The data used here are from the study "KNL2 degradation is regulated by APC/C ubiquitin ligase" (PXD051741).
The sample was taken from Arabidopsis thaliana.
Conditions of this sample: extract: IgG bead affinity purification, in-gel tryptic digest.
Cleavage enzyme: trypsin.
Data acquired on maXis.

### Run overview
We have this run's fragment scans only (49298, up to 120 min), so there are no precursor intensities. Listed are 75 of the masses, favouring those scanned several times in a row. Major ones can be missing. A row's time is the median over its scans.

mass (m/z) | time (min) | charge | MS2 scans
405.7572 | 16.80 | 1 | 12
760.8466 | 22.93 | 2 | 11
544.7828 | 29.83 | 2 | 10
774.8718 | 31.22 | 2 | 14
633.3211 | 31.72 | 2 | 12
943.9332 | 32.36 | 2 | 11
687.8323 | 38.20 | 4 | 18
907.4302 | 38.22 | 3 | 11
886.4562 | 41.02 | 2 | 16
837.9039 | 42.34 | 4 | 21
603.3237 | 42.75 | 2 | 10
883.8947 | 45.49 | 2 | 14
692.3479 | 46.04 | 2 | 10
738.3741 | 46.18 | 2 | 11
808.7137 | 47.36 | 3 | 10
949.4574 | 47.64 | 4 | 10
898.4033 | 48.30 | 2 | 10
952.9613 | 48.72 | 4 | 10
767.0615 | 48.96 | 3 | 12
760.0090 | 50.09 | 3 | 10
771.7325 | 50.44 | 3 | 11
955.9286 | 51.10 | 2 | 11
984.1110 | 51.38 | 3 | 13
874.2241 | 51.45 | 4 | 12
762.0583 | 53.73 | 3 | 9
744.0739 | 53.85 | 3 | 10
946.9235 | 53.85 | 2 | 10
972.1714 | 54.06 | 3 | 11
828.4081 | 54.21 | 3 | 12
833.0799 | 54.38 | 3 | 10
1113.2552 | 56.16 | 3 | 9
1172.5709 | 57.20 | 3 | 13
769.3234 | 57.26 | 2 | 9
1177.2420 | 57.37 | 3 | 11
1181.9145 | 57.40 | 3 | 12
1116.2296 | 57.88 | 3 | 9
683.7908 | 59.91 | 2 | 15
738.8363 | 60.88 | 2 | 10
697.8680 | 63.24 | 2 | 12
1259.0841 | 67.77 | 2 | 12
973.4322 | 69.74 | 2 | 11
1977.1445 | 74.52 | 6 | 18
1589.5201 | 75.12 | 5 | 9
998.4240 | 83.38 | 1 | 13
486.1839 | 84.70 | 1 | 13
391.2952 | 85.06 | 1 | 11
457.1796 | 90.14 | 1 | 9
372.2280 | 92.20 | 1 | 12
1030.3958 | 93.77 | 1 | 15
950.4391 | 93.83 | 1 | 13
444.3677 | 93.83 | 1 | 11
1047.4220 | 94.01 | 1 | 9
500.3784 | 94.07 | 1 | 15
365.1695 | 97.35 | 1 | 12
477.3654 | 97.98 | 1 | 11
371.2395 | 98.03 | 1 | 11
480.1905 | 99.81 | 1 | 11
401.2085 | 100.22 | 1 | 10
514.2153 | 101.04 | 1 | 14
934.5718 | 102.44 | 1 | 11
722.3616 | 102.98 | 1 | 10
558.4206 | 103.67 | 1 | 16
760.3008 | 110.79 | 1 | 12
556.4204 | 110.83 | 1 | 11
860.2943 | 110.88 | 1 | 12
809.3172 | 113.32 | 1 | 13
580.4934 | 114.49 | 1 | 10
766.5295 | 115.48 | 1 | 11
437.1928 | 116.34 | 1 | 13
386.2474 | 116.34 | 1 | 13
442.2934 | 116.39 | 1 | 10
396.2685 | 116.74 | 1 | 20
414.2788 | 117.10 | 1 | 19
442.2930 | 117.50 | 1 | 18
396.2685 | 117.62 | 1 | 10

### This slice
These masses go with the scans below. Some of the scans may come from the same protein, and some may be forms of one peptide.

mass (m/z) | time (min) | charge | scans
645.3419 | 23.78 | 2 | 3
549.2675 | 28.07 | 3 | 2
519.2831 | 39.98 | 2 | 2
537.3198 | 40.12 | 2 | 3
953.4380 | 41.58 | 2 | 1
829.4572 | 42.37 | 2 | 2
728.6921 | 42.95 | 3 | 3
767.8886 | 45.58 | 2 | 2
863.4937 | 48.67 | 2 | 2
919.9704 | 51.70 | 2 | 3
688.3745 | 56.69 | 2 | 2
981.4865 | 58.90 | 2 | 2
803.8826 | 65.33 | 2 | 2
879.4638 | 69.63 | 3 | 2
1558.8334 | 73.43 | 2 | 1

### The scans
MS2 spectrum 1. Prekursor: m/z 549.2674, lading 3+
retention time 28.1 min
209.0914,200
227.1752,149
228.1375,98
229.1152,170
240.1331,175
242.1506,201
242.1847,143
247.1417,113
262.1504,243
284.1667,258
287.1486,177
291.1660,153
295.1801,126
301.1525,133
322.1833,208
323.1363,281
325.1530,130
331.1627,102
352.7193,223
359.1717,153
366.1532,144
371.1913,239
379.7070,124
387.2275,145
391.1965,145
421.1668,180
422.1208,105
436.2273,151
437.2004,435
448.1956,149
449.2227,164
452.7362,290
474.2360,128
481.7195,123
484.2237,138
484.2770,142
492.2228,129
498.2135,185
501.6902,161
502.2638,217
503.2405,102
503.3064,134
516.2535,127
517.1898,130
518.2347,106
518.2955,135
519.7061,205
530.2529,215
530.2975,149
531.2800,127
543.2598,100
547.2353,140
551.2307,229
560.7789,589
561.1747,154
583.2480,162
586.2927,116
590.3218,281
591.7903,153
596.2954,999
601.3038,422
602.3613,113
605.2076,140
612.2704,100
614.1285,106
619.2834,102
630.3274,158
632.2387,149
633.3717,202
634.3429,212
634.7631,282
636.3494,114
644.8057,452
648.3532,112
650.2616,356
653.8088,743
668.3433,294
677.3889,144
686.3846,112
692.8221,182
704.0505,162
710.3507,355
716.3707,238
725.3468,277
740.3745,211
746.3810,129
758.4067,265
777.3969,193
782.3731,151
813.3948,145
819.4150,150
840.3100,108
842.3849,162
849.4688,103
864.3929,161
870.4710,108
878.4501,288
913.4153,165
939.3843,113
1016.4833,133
Leading candidate: EPLDASEFRPQNSR
Probability: 99%
Source protein: Ubiquitin-activating enzyme E1 2 (UBA2, P92974)
Fragment annotation: 209.09 = b2-H2O, 262.15 = y2, 301.15 = y5++, 437.20 = b4-H2O, 452.74 = y7++, 543.26 = parent-H2O+++, 560.78 = y9++, 596.30 = y10++, 601.30 = y5, 644.81 = y11-H2O++, 653.81 = y11++, 692.82 = b12++, 710.35 = y12++, 740.37 = y6-NH3, 1016.48 = y8-NH3

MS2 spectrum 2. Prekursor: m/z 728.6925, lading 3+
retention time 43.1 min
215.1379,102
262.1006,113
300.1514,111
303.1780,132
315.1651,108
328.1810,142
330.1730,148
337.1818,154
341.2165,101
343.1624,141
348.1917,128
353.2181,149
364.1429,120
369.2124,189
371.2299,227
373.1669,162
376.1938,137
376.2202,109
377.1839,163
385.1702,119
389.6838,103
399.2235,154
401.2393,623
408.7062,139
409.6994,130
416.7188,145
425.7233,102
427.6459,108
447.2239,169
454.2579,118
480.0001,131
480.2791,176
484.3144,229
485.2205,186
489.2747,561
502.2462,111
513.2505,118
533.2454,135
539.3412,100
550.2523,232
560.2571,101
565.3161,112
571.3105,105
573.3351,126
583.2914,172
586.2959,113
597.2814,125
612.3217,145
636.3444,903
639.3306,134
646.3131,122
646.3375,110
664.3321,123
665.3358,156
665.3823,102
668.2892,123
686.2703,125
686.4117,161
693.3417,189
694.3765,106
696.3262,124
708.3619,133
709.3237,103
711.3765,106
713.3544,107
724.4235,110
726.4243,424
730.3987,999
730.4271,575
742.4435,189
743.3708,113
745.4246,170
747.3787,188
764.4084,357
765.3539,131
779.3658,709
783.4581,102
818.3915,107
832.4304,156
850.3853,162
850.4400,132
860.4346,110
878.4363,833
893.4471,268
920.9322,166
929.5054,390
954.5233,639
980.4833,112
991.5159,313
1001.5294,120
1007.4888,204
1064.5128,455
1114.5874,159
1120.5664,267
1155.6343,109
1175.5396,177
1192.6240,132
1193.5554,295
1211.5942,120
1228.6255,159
Leading candidate: unknown

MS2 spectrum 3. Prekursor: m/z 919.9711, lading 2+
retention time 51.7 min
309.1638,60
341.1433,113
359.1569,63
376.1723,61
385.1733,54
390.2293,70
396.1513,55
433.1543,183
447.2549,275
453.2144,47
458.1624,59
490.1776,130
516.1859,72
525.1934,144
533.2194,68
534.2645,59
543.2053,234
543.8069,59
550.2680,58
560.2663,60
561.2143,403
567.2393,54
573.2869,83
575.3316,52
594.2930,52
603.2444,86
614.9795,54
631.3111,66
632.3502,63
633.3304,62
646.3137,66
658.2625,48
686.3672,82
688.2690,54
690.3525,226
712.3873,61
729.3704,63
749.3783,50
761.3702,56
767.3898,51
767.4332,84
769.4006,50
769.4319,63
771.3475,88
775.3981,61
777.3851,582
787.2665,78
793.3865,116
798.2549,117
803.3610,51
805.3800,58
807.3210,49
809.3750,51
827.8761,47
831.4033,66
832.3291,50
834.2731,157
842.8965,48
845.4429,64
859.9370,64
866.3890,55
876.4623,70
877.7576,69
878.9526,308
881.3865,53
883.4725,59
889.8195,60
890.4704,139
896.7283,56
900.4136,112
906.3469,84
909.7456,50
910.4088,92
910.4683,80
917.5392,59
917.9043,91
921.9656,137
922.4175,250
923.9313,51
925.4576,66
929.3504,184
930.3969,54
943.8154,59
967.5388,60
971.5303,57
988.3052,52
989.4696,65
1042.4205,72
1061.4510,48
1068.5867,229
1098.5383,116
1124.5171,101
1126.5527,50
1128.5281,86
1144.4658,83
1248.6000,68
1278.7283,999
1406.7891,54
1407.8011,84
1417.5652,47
Leading candidate: SDETGAPITSIALSSVYK
Probability: 90%
Source protein: ARF guanine-nucleotide exchange factor GNOM (GN, Q42510)
Fragment annotation: 359.16 = int. ETGA, 433.15 = b4, 490.18 = b5, 533.22 = a6, 543.21 = b6-H2O, 561.21 = b6, 658.26 = b7, 767.43 = y7, 771.35 = b8, 876.46 = y17++, 967.54 = y9, 1068.59 = y10, 1278.73 = y12, 1406.79 = y14, 1407.80 = y14 M+1

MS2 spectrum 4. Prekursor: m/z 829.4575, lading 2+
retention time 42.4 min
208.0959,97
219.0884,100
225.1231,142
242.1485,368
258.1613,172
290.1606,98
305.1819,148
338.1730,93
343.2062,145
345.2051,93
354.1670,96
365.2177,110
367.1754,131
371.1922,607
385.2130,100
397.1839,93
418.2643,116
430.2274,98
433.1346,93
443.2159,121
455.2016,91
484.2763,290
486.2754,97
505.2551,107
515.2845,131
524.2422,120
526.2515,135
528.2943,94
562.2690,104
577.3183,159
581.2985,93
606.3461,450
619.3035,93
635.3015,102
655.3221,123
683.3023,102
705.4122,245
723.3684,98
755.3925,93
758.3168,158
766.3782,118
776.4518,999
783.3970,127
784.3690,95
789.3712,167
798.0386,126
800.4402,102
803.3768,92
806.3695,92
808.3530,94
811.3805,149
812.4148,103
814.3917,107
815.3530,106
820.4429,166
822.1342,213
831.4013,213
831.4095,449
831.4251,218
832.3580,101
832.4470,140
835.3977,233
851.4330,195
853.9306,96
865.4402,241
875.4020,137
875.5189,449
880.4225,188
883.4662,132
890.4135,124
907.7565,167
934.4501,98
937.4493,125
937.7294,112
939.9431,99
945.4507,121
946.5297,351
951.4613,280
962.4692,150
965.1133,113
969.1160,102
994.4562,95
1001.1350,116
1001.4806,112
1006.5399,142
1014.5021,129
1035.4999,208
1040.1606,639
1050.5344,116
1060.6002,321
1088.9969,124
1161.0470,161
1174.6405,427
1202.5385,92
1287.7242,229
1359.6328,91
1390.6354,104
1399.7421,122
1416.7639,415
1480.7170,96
Leading candidate: LQELNNAVAVSTLTGK
Probability: 99%
Source protein: Ubiquitin-activating enzyme E1 2 (UBA2, P92974)
Fragment annotation: 225.12 = b2-NH3, 242.15 = b2, 305.18 = y3, 354.17 = b3-NH3, 371.19 = b3, 418.26 = y4, 484.28 = b4, 581.30 = b5-NH3, 606.35 = y6, 705.41 = y7, 766.38 = b7-NH3, 776.45 = y8, 783.40 = b7, 865.44 = b8-NH3, 875.52 = y9, 1060.60 = y11, 1174.64 = y12, 1287.72 = y13, 1399.74 = y14-NH3, 1416.76 = y14

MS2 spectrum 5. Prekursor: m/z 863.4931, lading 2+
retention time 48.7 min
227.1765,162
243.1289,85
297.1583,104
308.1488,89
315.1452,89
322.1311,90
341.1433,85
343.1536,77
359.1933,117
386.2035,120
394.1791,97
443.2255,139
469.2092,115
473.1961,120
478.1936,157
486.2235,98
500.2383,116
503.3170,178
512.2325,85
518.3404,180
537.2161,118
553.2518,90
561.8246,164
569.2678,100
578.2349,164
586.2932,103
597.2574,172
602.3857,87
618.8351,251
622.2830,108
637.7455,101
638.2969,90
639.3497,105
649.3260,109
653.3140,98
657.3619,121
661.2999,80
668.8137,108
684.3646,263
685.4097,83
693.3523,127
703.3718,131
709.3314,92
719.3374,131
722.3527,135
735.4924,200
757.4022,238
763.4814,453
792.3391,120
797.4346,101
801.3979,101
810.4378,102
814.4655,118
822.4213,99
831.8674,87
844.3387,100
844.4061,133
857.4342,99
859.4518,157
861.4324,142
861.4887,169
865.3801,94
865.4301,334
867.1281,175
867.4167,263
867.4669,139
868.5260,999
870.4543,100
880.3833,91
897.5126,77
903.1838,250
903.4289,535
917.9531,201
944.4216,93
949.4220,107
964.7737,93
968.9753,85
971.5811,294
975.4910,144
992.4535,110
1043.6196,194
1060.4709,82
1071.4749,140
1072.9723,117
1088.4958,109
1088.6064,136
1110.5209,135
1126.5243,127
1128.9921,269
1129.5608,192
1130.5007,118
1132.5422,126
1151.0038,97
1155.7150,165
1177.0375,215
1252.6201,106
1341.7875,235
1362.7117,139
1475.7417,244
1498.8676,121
Leading candidate: VQSAGQLALQQVGSVIK
Probability: 90%
Source protein: Protein ILITYHIA (ILA, F4I893)
Fragment annotation: 297.16 = b3-H2O, 386.20 = b4, 443.23 = b5, 503.32 = y5, 602.39 = y6, 684.36 = b7, 971.58 = y9, 1155.72 = y11, 1498.87 = y15

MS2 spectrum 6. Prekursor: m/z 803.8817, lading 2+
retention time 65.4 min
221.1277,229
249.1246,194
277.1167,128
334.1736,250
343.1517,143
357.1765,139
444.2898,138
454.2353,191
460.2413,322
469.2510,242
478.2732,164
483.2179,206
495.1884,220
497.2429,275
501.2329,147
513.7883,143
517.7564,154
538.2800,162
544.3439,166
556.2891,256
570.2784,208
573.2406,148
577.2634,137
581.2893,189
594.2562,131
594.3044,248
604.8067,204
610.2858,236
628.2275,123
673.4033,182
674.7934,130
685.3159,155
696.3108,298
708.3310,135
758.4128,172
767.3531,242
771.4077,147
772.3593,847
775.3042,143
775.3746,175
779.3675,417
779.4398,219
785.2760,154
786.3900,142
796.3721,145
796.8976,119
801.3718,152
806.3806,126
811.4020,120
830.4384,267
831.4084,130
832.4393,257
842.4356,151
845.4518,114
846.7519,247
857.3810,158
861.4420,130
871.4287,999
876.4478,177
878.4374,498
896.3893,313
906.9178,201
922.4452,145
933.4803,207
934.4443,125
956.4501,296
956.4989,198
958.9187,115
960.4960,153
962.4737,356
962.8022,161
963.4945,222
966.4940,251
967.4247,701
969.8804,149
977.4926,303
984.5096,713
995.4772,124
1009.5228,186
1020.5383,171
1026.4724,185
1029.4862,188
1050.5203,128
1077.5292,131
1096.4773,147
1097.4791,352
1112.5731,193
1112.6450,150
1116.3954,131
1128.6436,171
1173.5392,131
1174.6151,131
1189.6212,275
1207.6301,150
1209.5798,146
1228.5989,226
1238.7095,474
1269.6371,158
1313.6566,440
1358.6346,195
Leading candidate: FTMDQLVSEFAYR
Probability: 99%
Source protein: Nitrate reductase [NADH] 2 (NIA2, P11035)
Fragment annotation: 221.13 = a2, 249.12 = b2, 495.19 = b4, 538.28 = y4-H2O, 556.29 = y4, 772.36 = y6, 871.43 = y7, 922.45 = b8, 966.49 = y8-H2O, 984.51 = y8, 1112.57 = y9, 1209.58 = y10-H2O, 1358.63 = y11

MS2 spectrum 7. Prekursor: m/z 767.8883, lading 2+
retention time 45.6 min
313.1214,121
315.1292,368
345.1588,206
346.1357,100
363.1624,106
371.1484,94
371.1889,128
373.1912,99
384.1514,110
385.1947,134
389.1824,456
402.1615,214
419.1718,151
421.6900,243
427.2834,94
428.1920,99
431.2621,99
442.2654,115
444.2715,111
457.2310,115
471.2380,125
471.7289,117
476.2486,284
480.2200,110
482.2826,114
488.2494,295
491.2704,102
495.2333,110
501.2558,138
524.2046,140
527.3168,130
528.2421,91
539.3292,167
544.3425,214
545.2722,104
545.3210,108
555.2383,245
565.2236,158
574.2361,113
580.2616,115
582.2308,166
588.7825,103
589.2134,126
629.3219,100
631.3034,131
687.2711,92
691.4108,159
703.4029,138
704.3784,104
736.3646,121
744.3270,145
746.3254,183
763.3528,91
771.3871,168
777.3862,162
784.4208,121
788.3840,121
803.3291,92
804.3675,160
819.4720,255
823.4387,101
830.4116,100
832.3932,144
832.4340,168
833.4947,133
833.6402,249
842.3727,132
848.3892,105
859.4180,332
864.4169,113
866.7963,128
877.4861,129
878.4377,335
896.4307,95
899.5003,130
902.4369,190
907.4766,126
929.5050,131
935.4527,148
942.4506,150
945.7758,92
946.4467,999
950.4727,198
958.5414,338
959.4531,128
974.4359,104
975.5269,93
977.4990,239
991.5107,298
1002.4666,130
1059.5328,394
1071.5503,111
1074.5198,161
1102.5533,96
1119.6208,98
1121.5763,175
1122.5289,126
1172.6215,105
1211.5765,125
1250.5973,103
Leading candidate: FSQLLSLDTEEPR
Probability: 99%
Source protein: ARF guanine-nucleotide exchange factor GNOM (GN, Q42510)
Fragment annotation: 345.16 = b3-H2O, 346.14 = b3-NH3, 363.16 = b3, 421.69 = y7-NH3++, 476.25 = b4, 631.30 = y5, 746.33 = y6, 842.37 = y7-NH3, 859.42 = y7, 946.45 = y8, 1059.53 = y9, 1172.62 = y10

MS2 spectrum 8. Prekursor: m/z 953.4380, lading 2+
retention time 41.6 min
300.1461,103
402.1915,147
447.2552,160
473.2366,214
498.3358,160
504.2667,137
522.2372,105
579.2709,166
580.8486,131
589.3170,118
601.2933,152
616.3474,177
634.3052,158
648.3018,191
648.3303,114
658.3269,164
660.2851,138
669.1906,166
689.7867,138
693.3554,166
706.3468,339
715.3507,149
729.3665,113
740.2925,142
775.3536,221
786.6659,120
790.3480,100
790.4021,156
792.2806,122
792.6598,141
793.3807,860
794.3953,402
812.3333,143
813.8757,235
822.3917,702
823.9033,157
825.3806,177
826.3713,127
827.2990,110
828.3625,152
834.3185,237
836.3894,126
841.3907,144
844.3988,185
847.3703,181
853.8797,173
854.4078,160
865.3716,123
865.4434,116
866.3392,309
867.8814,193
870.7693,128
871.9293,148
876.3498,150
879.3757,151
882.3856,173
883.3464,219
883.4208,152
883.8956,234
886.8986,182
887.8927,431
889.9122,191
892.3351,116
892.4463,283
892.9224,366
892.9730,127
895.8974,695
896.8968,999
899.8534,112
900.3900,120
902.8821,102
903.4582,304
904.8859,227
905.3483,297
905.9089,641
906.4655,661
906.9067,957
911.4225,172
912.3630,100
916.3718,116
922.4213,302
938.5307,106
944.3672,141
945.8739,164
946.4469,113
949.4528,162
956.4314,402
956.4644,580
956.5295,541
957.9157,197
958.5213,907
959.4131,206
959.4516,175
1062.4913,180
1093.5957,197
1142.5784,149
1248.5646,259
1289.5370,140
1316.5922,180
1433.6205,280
Leading candidate: FDPIGQGEGGEVELESDK
Probability: 90%
Source protein: Translocase of chloroplast 159, chloroplastic (TOC159, O81283)
Fragment annotation: 473.24 = b4, 658.33 = b6, 715.35 = b7, 813.88 = y16-NH3++, 822.39 = y16++, 826.37 = b8-H2O, 844.40 = b8, 1062.49 = y10, 1248.56 = y12, 1433.62 = y14

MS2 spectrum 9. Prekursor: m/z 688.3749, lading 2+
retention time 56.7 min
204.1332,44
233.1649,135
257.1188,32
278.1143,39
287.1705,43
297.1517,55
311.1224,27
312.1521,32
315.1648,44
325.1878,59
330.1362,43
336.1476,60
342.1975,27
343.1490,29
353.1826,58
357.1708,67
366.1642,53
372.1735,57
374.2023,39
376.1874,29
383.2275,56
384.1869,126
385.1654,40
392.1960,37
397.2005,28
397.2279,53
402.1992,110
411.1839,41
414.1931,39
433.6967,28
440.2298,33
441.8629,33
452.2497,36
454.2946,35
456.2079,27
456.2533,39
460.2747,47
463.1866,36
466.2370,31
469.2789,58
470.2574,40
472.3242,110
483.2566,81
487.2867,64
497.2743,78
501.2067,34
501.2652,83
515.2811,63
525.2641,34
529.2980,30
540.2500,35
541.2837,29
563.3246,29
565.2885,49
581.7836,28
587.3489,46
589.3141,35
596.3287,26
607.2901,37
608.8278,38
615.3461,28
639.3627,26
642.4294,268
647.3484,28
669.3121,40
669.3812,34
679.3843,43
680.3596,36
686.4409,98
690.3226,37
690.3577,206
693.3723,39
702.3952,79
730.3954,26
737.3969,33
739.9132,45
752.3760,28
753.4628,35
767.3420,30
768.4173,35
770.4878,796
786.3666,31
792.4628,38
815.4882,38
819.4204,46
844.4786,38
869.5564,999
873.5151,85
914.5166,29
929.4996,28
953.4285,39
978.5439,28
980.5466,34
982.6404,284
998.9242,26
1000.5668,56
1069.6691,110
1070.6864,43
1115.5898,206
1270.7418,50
Leading candidate: FIDQGLIEELAK
Probability: 90%
Source protein: DNA-directed RNA polymerase subunit beta (rpoB, P50546)
Fragment annotation: 233.16 = a2, 376.19 = b3, 460.27 = y4, 589.31 = y5, 679.38 = parent-H2O++, 702.40 = y6, 815.49 = y7, 1000.57 = y9, 1115.59 = y10

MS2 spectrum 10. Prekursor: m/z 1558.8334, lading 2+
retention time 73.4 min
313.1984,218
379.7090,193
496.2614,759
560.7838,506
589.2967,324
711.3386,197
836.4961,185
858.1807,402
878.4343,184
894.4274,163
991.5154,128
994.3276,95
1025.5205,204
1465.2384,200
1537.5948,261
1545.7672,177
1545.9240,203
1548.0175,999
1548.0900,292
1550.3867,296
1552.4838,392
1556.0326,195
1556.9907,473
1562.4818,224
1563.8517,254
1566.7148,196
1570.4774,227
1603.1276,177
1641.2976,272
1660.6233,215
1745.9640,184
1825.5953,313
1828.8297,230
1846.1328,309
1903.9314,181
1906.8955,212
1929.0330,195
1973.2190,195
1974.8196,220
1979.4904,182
Leading candidate: unassigned

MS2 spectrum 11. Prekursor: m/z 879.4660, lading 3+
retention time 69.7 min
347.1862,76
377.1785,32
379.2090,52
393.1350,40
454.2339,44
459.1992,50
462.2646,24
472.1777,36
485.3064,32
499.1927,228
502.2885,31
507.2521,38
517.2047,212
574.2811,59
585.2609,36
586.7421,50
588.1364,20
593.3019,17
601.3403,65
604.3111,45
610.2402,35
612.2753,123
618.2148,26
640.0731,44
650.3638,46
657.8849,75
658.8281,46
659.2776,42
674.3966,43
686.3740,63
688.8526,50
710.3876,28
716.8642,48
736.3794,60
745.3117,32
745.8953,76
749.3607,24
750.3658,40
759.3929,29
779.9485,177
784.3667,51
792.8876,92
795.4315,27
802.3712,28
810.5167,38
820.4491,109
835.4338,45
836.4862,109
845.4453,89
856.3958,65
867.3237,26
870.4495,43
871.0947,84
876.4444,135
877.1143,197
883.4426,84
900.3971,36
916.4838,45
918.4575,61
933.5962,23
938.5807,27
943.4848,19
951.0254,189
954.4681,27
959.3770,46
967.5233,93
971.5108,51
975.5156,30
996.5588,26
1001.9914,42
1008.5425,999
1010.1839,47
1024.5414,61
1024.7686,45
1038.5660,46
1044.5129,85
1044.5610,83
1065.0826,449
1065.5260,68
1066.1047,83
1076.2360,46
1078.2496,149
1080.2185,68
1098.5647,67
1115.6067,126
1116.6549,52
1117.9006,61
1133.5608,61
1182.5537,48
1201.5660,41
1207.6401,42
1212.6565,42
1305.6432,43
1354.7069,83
Leading candidate: SATINSILGNQIASIDAFGLSTTSVR
Probability: 90%
Source protein: Translocase of chloroplast 159, chloroplastic (TOC159, O81283)
Fragment annotation: 462.26 = y4, 574.28 = b6, 820.45 = y8, 967.52 = y9, 971.51 = b10, 975.52 = y19++, 1038.57 = y10, 1212.66 = b12

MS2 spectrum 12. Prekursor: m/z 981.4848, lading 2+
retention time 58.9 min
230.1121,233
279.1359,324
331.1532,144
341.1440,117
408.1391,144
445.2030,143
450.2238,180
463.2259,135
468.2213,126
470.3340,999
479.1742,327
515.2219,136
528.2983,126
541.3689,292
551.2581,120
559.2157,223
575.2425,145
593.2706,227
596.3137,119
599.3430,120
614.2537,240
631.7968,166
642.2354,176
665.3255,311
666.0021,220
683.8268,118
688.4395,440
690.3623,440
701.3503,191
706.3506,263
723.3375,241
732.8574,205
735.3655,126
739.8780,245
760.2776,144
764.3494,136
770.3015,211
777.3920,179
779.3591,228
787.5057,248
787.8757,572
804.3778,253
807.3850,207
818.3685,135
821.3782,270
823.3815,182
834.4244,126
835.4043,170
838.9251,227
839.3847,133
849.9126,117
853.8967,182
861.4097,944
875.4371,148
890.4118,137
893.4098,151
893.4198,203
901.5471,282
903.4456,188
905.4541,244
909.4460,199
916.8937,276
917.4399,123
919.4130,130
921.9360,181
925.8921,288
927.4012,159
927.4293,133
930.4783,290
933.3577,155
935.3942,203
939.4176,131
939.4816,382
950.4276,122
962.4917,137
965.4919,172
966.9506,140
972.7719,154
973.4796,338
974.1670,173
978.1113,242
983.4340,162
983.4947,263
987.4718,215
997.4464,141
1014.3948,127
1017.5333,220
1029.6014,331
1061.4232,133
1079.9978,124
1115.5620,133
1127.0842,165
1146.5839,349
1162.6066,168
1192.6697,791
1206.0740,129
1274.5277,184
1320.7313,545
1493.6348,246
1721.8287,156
Leading candidate: YEDAYQYQNVFAPLIK
Probability: 99%
Source protein: Regulator of nonsense transcripts 1 homolog (UPF1, Q9FJR0)
Fragment annotation: 408.14 = b3, 470.33 = y4, 479.17 = b4, 541.37 = y5, 642.24 = b5, 688.44 = y6, 770.30 = b6, 787.51 = y7, 901.55 = y8, 933.36 = b7, 1029.60 = y9, 1061.42 = b8, 1192.67 = y10, 1274.53 = b10, 1320.73 = y11

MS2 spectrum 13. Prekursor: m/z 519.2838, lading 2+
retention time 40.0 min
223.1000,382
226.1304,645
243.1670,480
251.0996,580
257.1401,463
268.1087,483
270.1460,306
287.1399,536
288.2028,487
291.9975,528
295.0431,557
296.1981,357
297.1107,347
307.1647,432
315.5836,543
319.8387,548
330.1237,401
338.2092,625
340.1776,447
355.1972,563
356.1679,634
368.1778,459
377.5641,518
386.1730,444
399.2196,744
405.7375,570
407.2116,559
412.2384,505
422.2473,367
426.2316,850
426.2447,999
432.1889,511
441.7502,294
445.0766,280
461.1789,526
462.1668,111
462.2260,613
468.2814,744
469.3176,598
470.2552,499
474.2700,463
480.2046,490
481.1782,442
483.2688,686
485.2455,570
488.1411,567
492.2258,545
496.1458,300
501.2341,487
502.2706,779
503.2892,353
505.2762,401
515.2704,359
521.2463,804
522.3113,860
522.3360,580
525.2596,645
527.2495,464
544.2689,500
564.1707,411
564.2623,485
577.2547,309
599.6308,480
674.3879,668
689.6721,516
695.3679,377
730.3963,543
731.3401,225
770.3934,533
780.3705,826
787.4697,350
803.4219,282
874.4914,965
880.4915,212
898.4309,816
Leading candidate: YSISLGLER
Probability: 90%
Source protein: DNA-directed RNA polymerase III subunit 2 (NRPC2, F4KD38)
Fragment annotation: 251.10 = b2, 287.14 = y2-NH3, 474.27 = y4, 674.39 = y6, 787.47 = y7, 874.49 = y8

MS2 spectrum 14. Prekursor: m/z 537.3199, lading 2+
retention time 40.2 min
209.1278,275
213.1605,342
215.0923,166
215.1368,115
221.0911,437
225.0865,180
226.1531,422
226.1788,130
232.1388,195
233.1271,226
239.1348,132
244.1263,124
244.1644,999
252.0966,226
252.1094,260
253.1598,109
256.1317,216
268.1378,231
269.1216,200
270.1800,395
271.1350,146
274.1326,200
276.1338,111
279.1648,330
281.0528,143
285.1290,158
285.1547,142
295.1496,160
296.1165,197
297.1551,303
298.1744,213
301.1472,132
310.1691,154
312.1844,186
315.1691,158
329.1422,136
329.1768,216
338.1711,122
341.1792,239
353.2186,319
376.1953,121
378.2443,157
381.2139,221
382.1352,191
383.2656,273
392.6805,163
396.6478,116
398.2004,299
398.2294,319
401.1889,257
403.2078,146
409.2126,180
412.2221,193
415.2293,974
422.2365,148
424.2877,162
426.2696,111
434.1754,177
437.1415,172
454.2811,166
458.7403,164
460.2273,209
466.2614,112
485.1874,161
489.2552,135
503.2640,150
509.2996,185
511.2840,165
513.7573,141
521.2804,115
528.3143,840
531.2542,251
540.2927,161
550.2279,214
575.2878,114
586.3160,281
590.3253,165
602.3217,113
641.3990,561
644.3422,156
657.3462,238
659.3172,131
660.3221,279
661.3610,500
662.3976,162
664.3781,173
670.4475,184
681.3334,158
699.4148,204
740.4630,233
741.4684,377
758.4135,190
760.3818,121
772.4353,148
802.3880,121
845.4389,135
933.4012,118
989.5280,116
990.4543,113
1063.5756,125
Leading candidate: YGIVILGNPK
Probability: 99%
Source protein: Regulator of nonsense transcripts 1 homolog (UPF1, Q9FJR0)
Fragment annotation: 221.09 = b2, 226.15 = y2-H2O, 244.16 = y2, 269.12 = int. GNP, 270.18 = int. GIV, 285.15 = int. LGN, 341.18 = y3-NH3, 383.27 = int. GIVI, 398.20 = y4-NH3, 415.23 = y4, 511.28 = y5-NH3, 528.31 = y5, 641.40 = y6, 740.46 = y7

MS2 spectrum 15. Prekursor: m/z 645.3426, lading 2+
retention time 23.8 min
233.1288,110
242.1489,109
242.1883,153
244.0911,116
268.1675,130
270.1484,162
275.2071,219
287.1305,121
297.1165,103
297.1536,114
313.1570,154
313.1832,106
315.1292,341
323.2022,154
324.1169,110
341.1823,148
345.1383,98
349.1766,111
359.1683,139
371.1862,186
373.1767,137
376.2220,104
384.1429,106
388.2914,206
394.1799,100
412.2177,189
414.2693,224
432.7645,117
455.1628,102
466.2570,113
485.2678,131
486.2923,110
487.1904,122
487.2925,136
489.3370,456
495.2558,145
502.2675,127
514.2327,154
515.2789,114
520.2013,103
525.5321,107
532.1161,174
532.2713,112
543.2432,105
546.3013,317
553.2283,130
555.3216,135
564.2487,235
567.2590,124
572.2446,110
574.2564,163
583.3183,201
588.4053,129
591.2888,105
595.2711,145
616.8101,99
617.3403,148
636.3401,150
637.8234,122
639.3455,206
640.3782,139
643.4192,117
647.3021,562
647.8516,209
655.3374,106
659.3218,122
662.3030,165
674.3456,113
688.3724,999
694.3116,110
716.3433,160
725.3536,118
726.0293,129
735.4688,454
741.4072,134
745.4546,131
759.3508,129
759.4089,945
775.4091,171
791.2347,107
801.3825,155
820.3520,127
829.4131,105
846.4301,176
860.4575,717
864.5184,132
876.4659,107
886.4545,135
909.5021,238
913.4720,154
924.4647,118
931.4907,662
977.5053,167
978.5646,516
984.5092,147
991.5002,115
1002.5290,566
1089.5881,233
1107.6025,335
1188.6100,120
Leading candidate: STVAATAAAGINSR
Probability: 99%
Source protein: Ubiquitin-activating enzyme E1 2 (UBA2, P92974)
Fragment annotation: 242.15 = int. VAA, 270.15 = b3-H2O, 341.18 = b4-H2O, 359.17 = y3-NH3, 412.22 = b5-H2O, 466.26 = y10++, 546.30 = y5, 617.34 = y6, 636.34 = parent-H2O++, 655.34 = b8-H2O, 688.37 = y7, 741.41 = y8-H2O, 759.41 = y8, 860.46 = y9, 913.47 = y10-H2O, 931.49 = y10, 984.51 = y11-H2O, 1002.53 = y11

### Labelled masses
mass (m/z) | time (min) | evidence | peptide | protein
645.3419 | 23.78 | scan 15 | STVAATAAAGINSR | UBA2
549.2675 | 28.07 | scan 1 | EPLDASEFRPQNSR | UBA2
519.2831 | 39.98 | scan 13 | YSISLGLER | NRPC2
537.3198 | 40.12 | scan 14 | YGIVILGNPK | UPF1
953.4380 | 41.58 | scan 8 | FDPIGQGEGGEVELESDK | TOC159
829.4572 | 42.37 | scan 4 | LQELNNAVAVSTLTGK | UBA2
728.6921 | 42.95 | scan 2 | not assigned | -
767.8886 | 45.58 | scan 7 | FSQLLSLDTEEPR | GN
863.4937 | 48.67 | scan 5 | VQSAGQLALQQVGSVIK | ILA
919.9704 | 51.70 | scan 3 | SDETGAPITSIALSSVYK | GN
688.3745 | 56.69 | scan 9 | FIDQGLIEELAK | rpoB
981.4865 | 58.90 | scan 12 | YEDAYQYQNVFAPLIK | UPF1
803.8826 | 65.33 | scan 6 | FTMDQLVSEFAYR | NIA2
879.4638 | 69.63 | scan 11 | SATINSILGNQIASIDAFGLSTTSVR | TOC159
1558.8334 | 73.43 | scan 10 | not assigned | -

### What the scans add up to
- Scans 1, 4 and 15: 3 peptides of Ubiquitin-activating enzyme E1 2 (UBA2, P92974). These scans cover residues 155-170, 458-471 and 550-563 of its 1077 residues.
- Scans 3 and 7: 2 peptides of ARF guanine-nucleotide exchange factor GNOM (GN, Q42510). These scans cover residues 103-120 and 956-968 of its 1451 residues.
- Scans 8 and 11: 2 peptides of Translocase of chloroplast 159, chloroplastic (TOC159, O81283). These scans cover residues 433-450 and 869-894 of its 1503 residues.
- Scans 12 and 14: 2 peptides of Regulator of nonsense transcripts 1 homolog (UPF1, Q9FJR0). These scans cover residues 315-330 and 888-897 of its 1254 residues.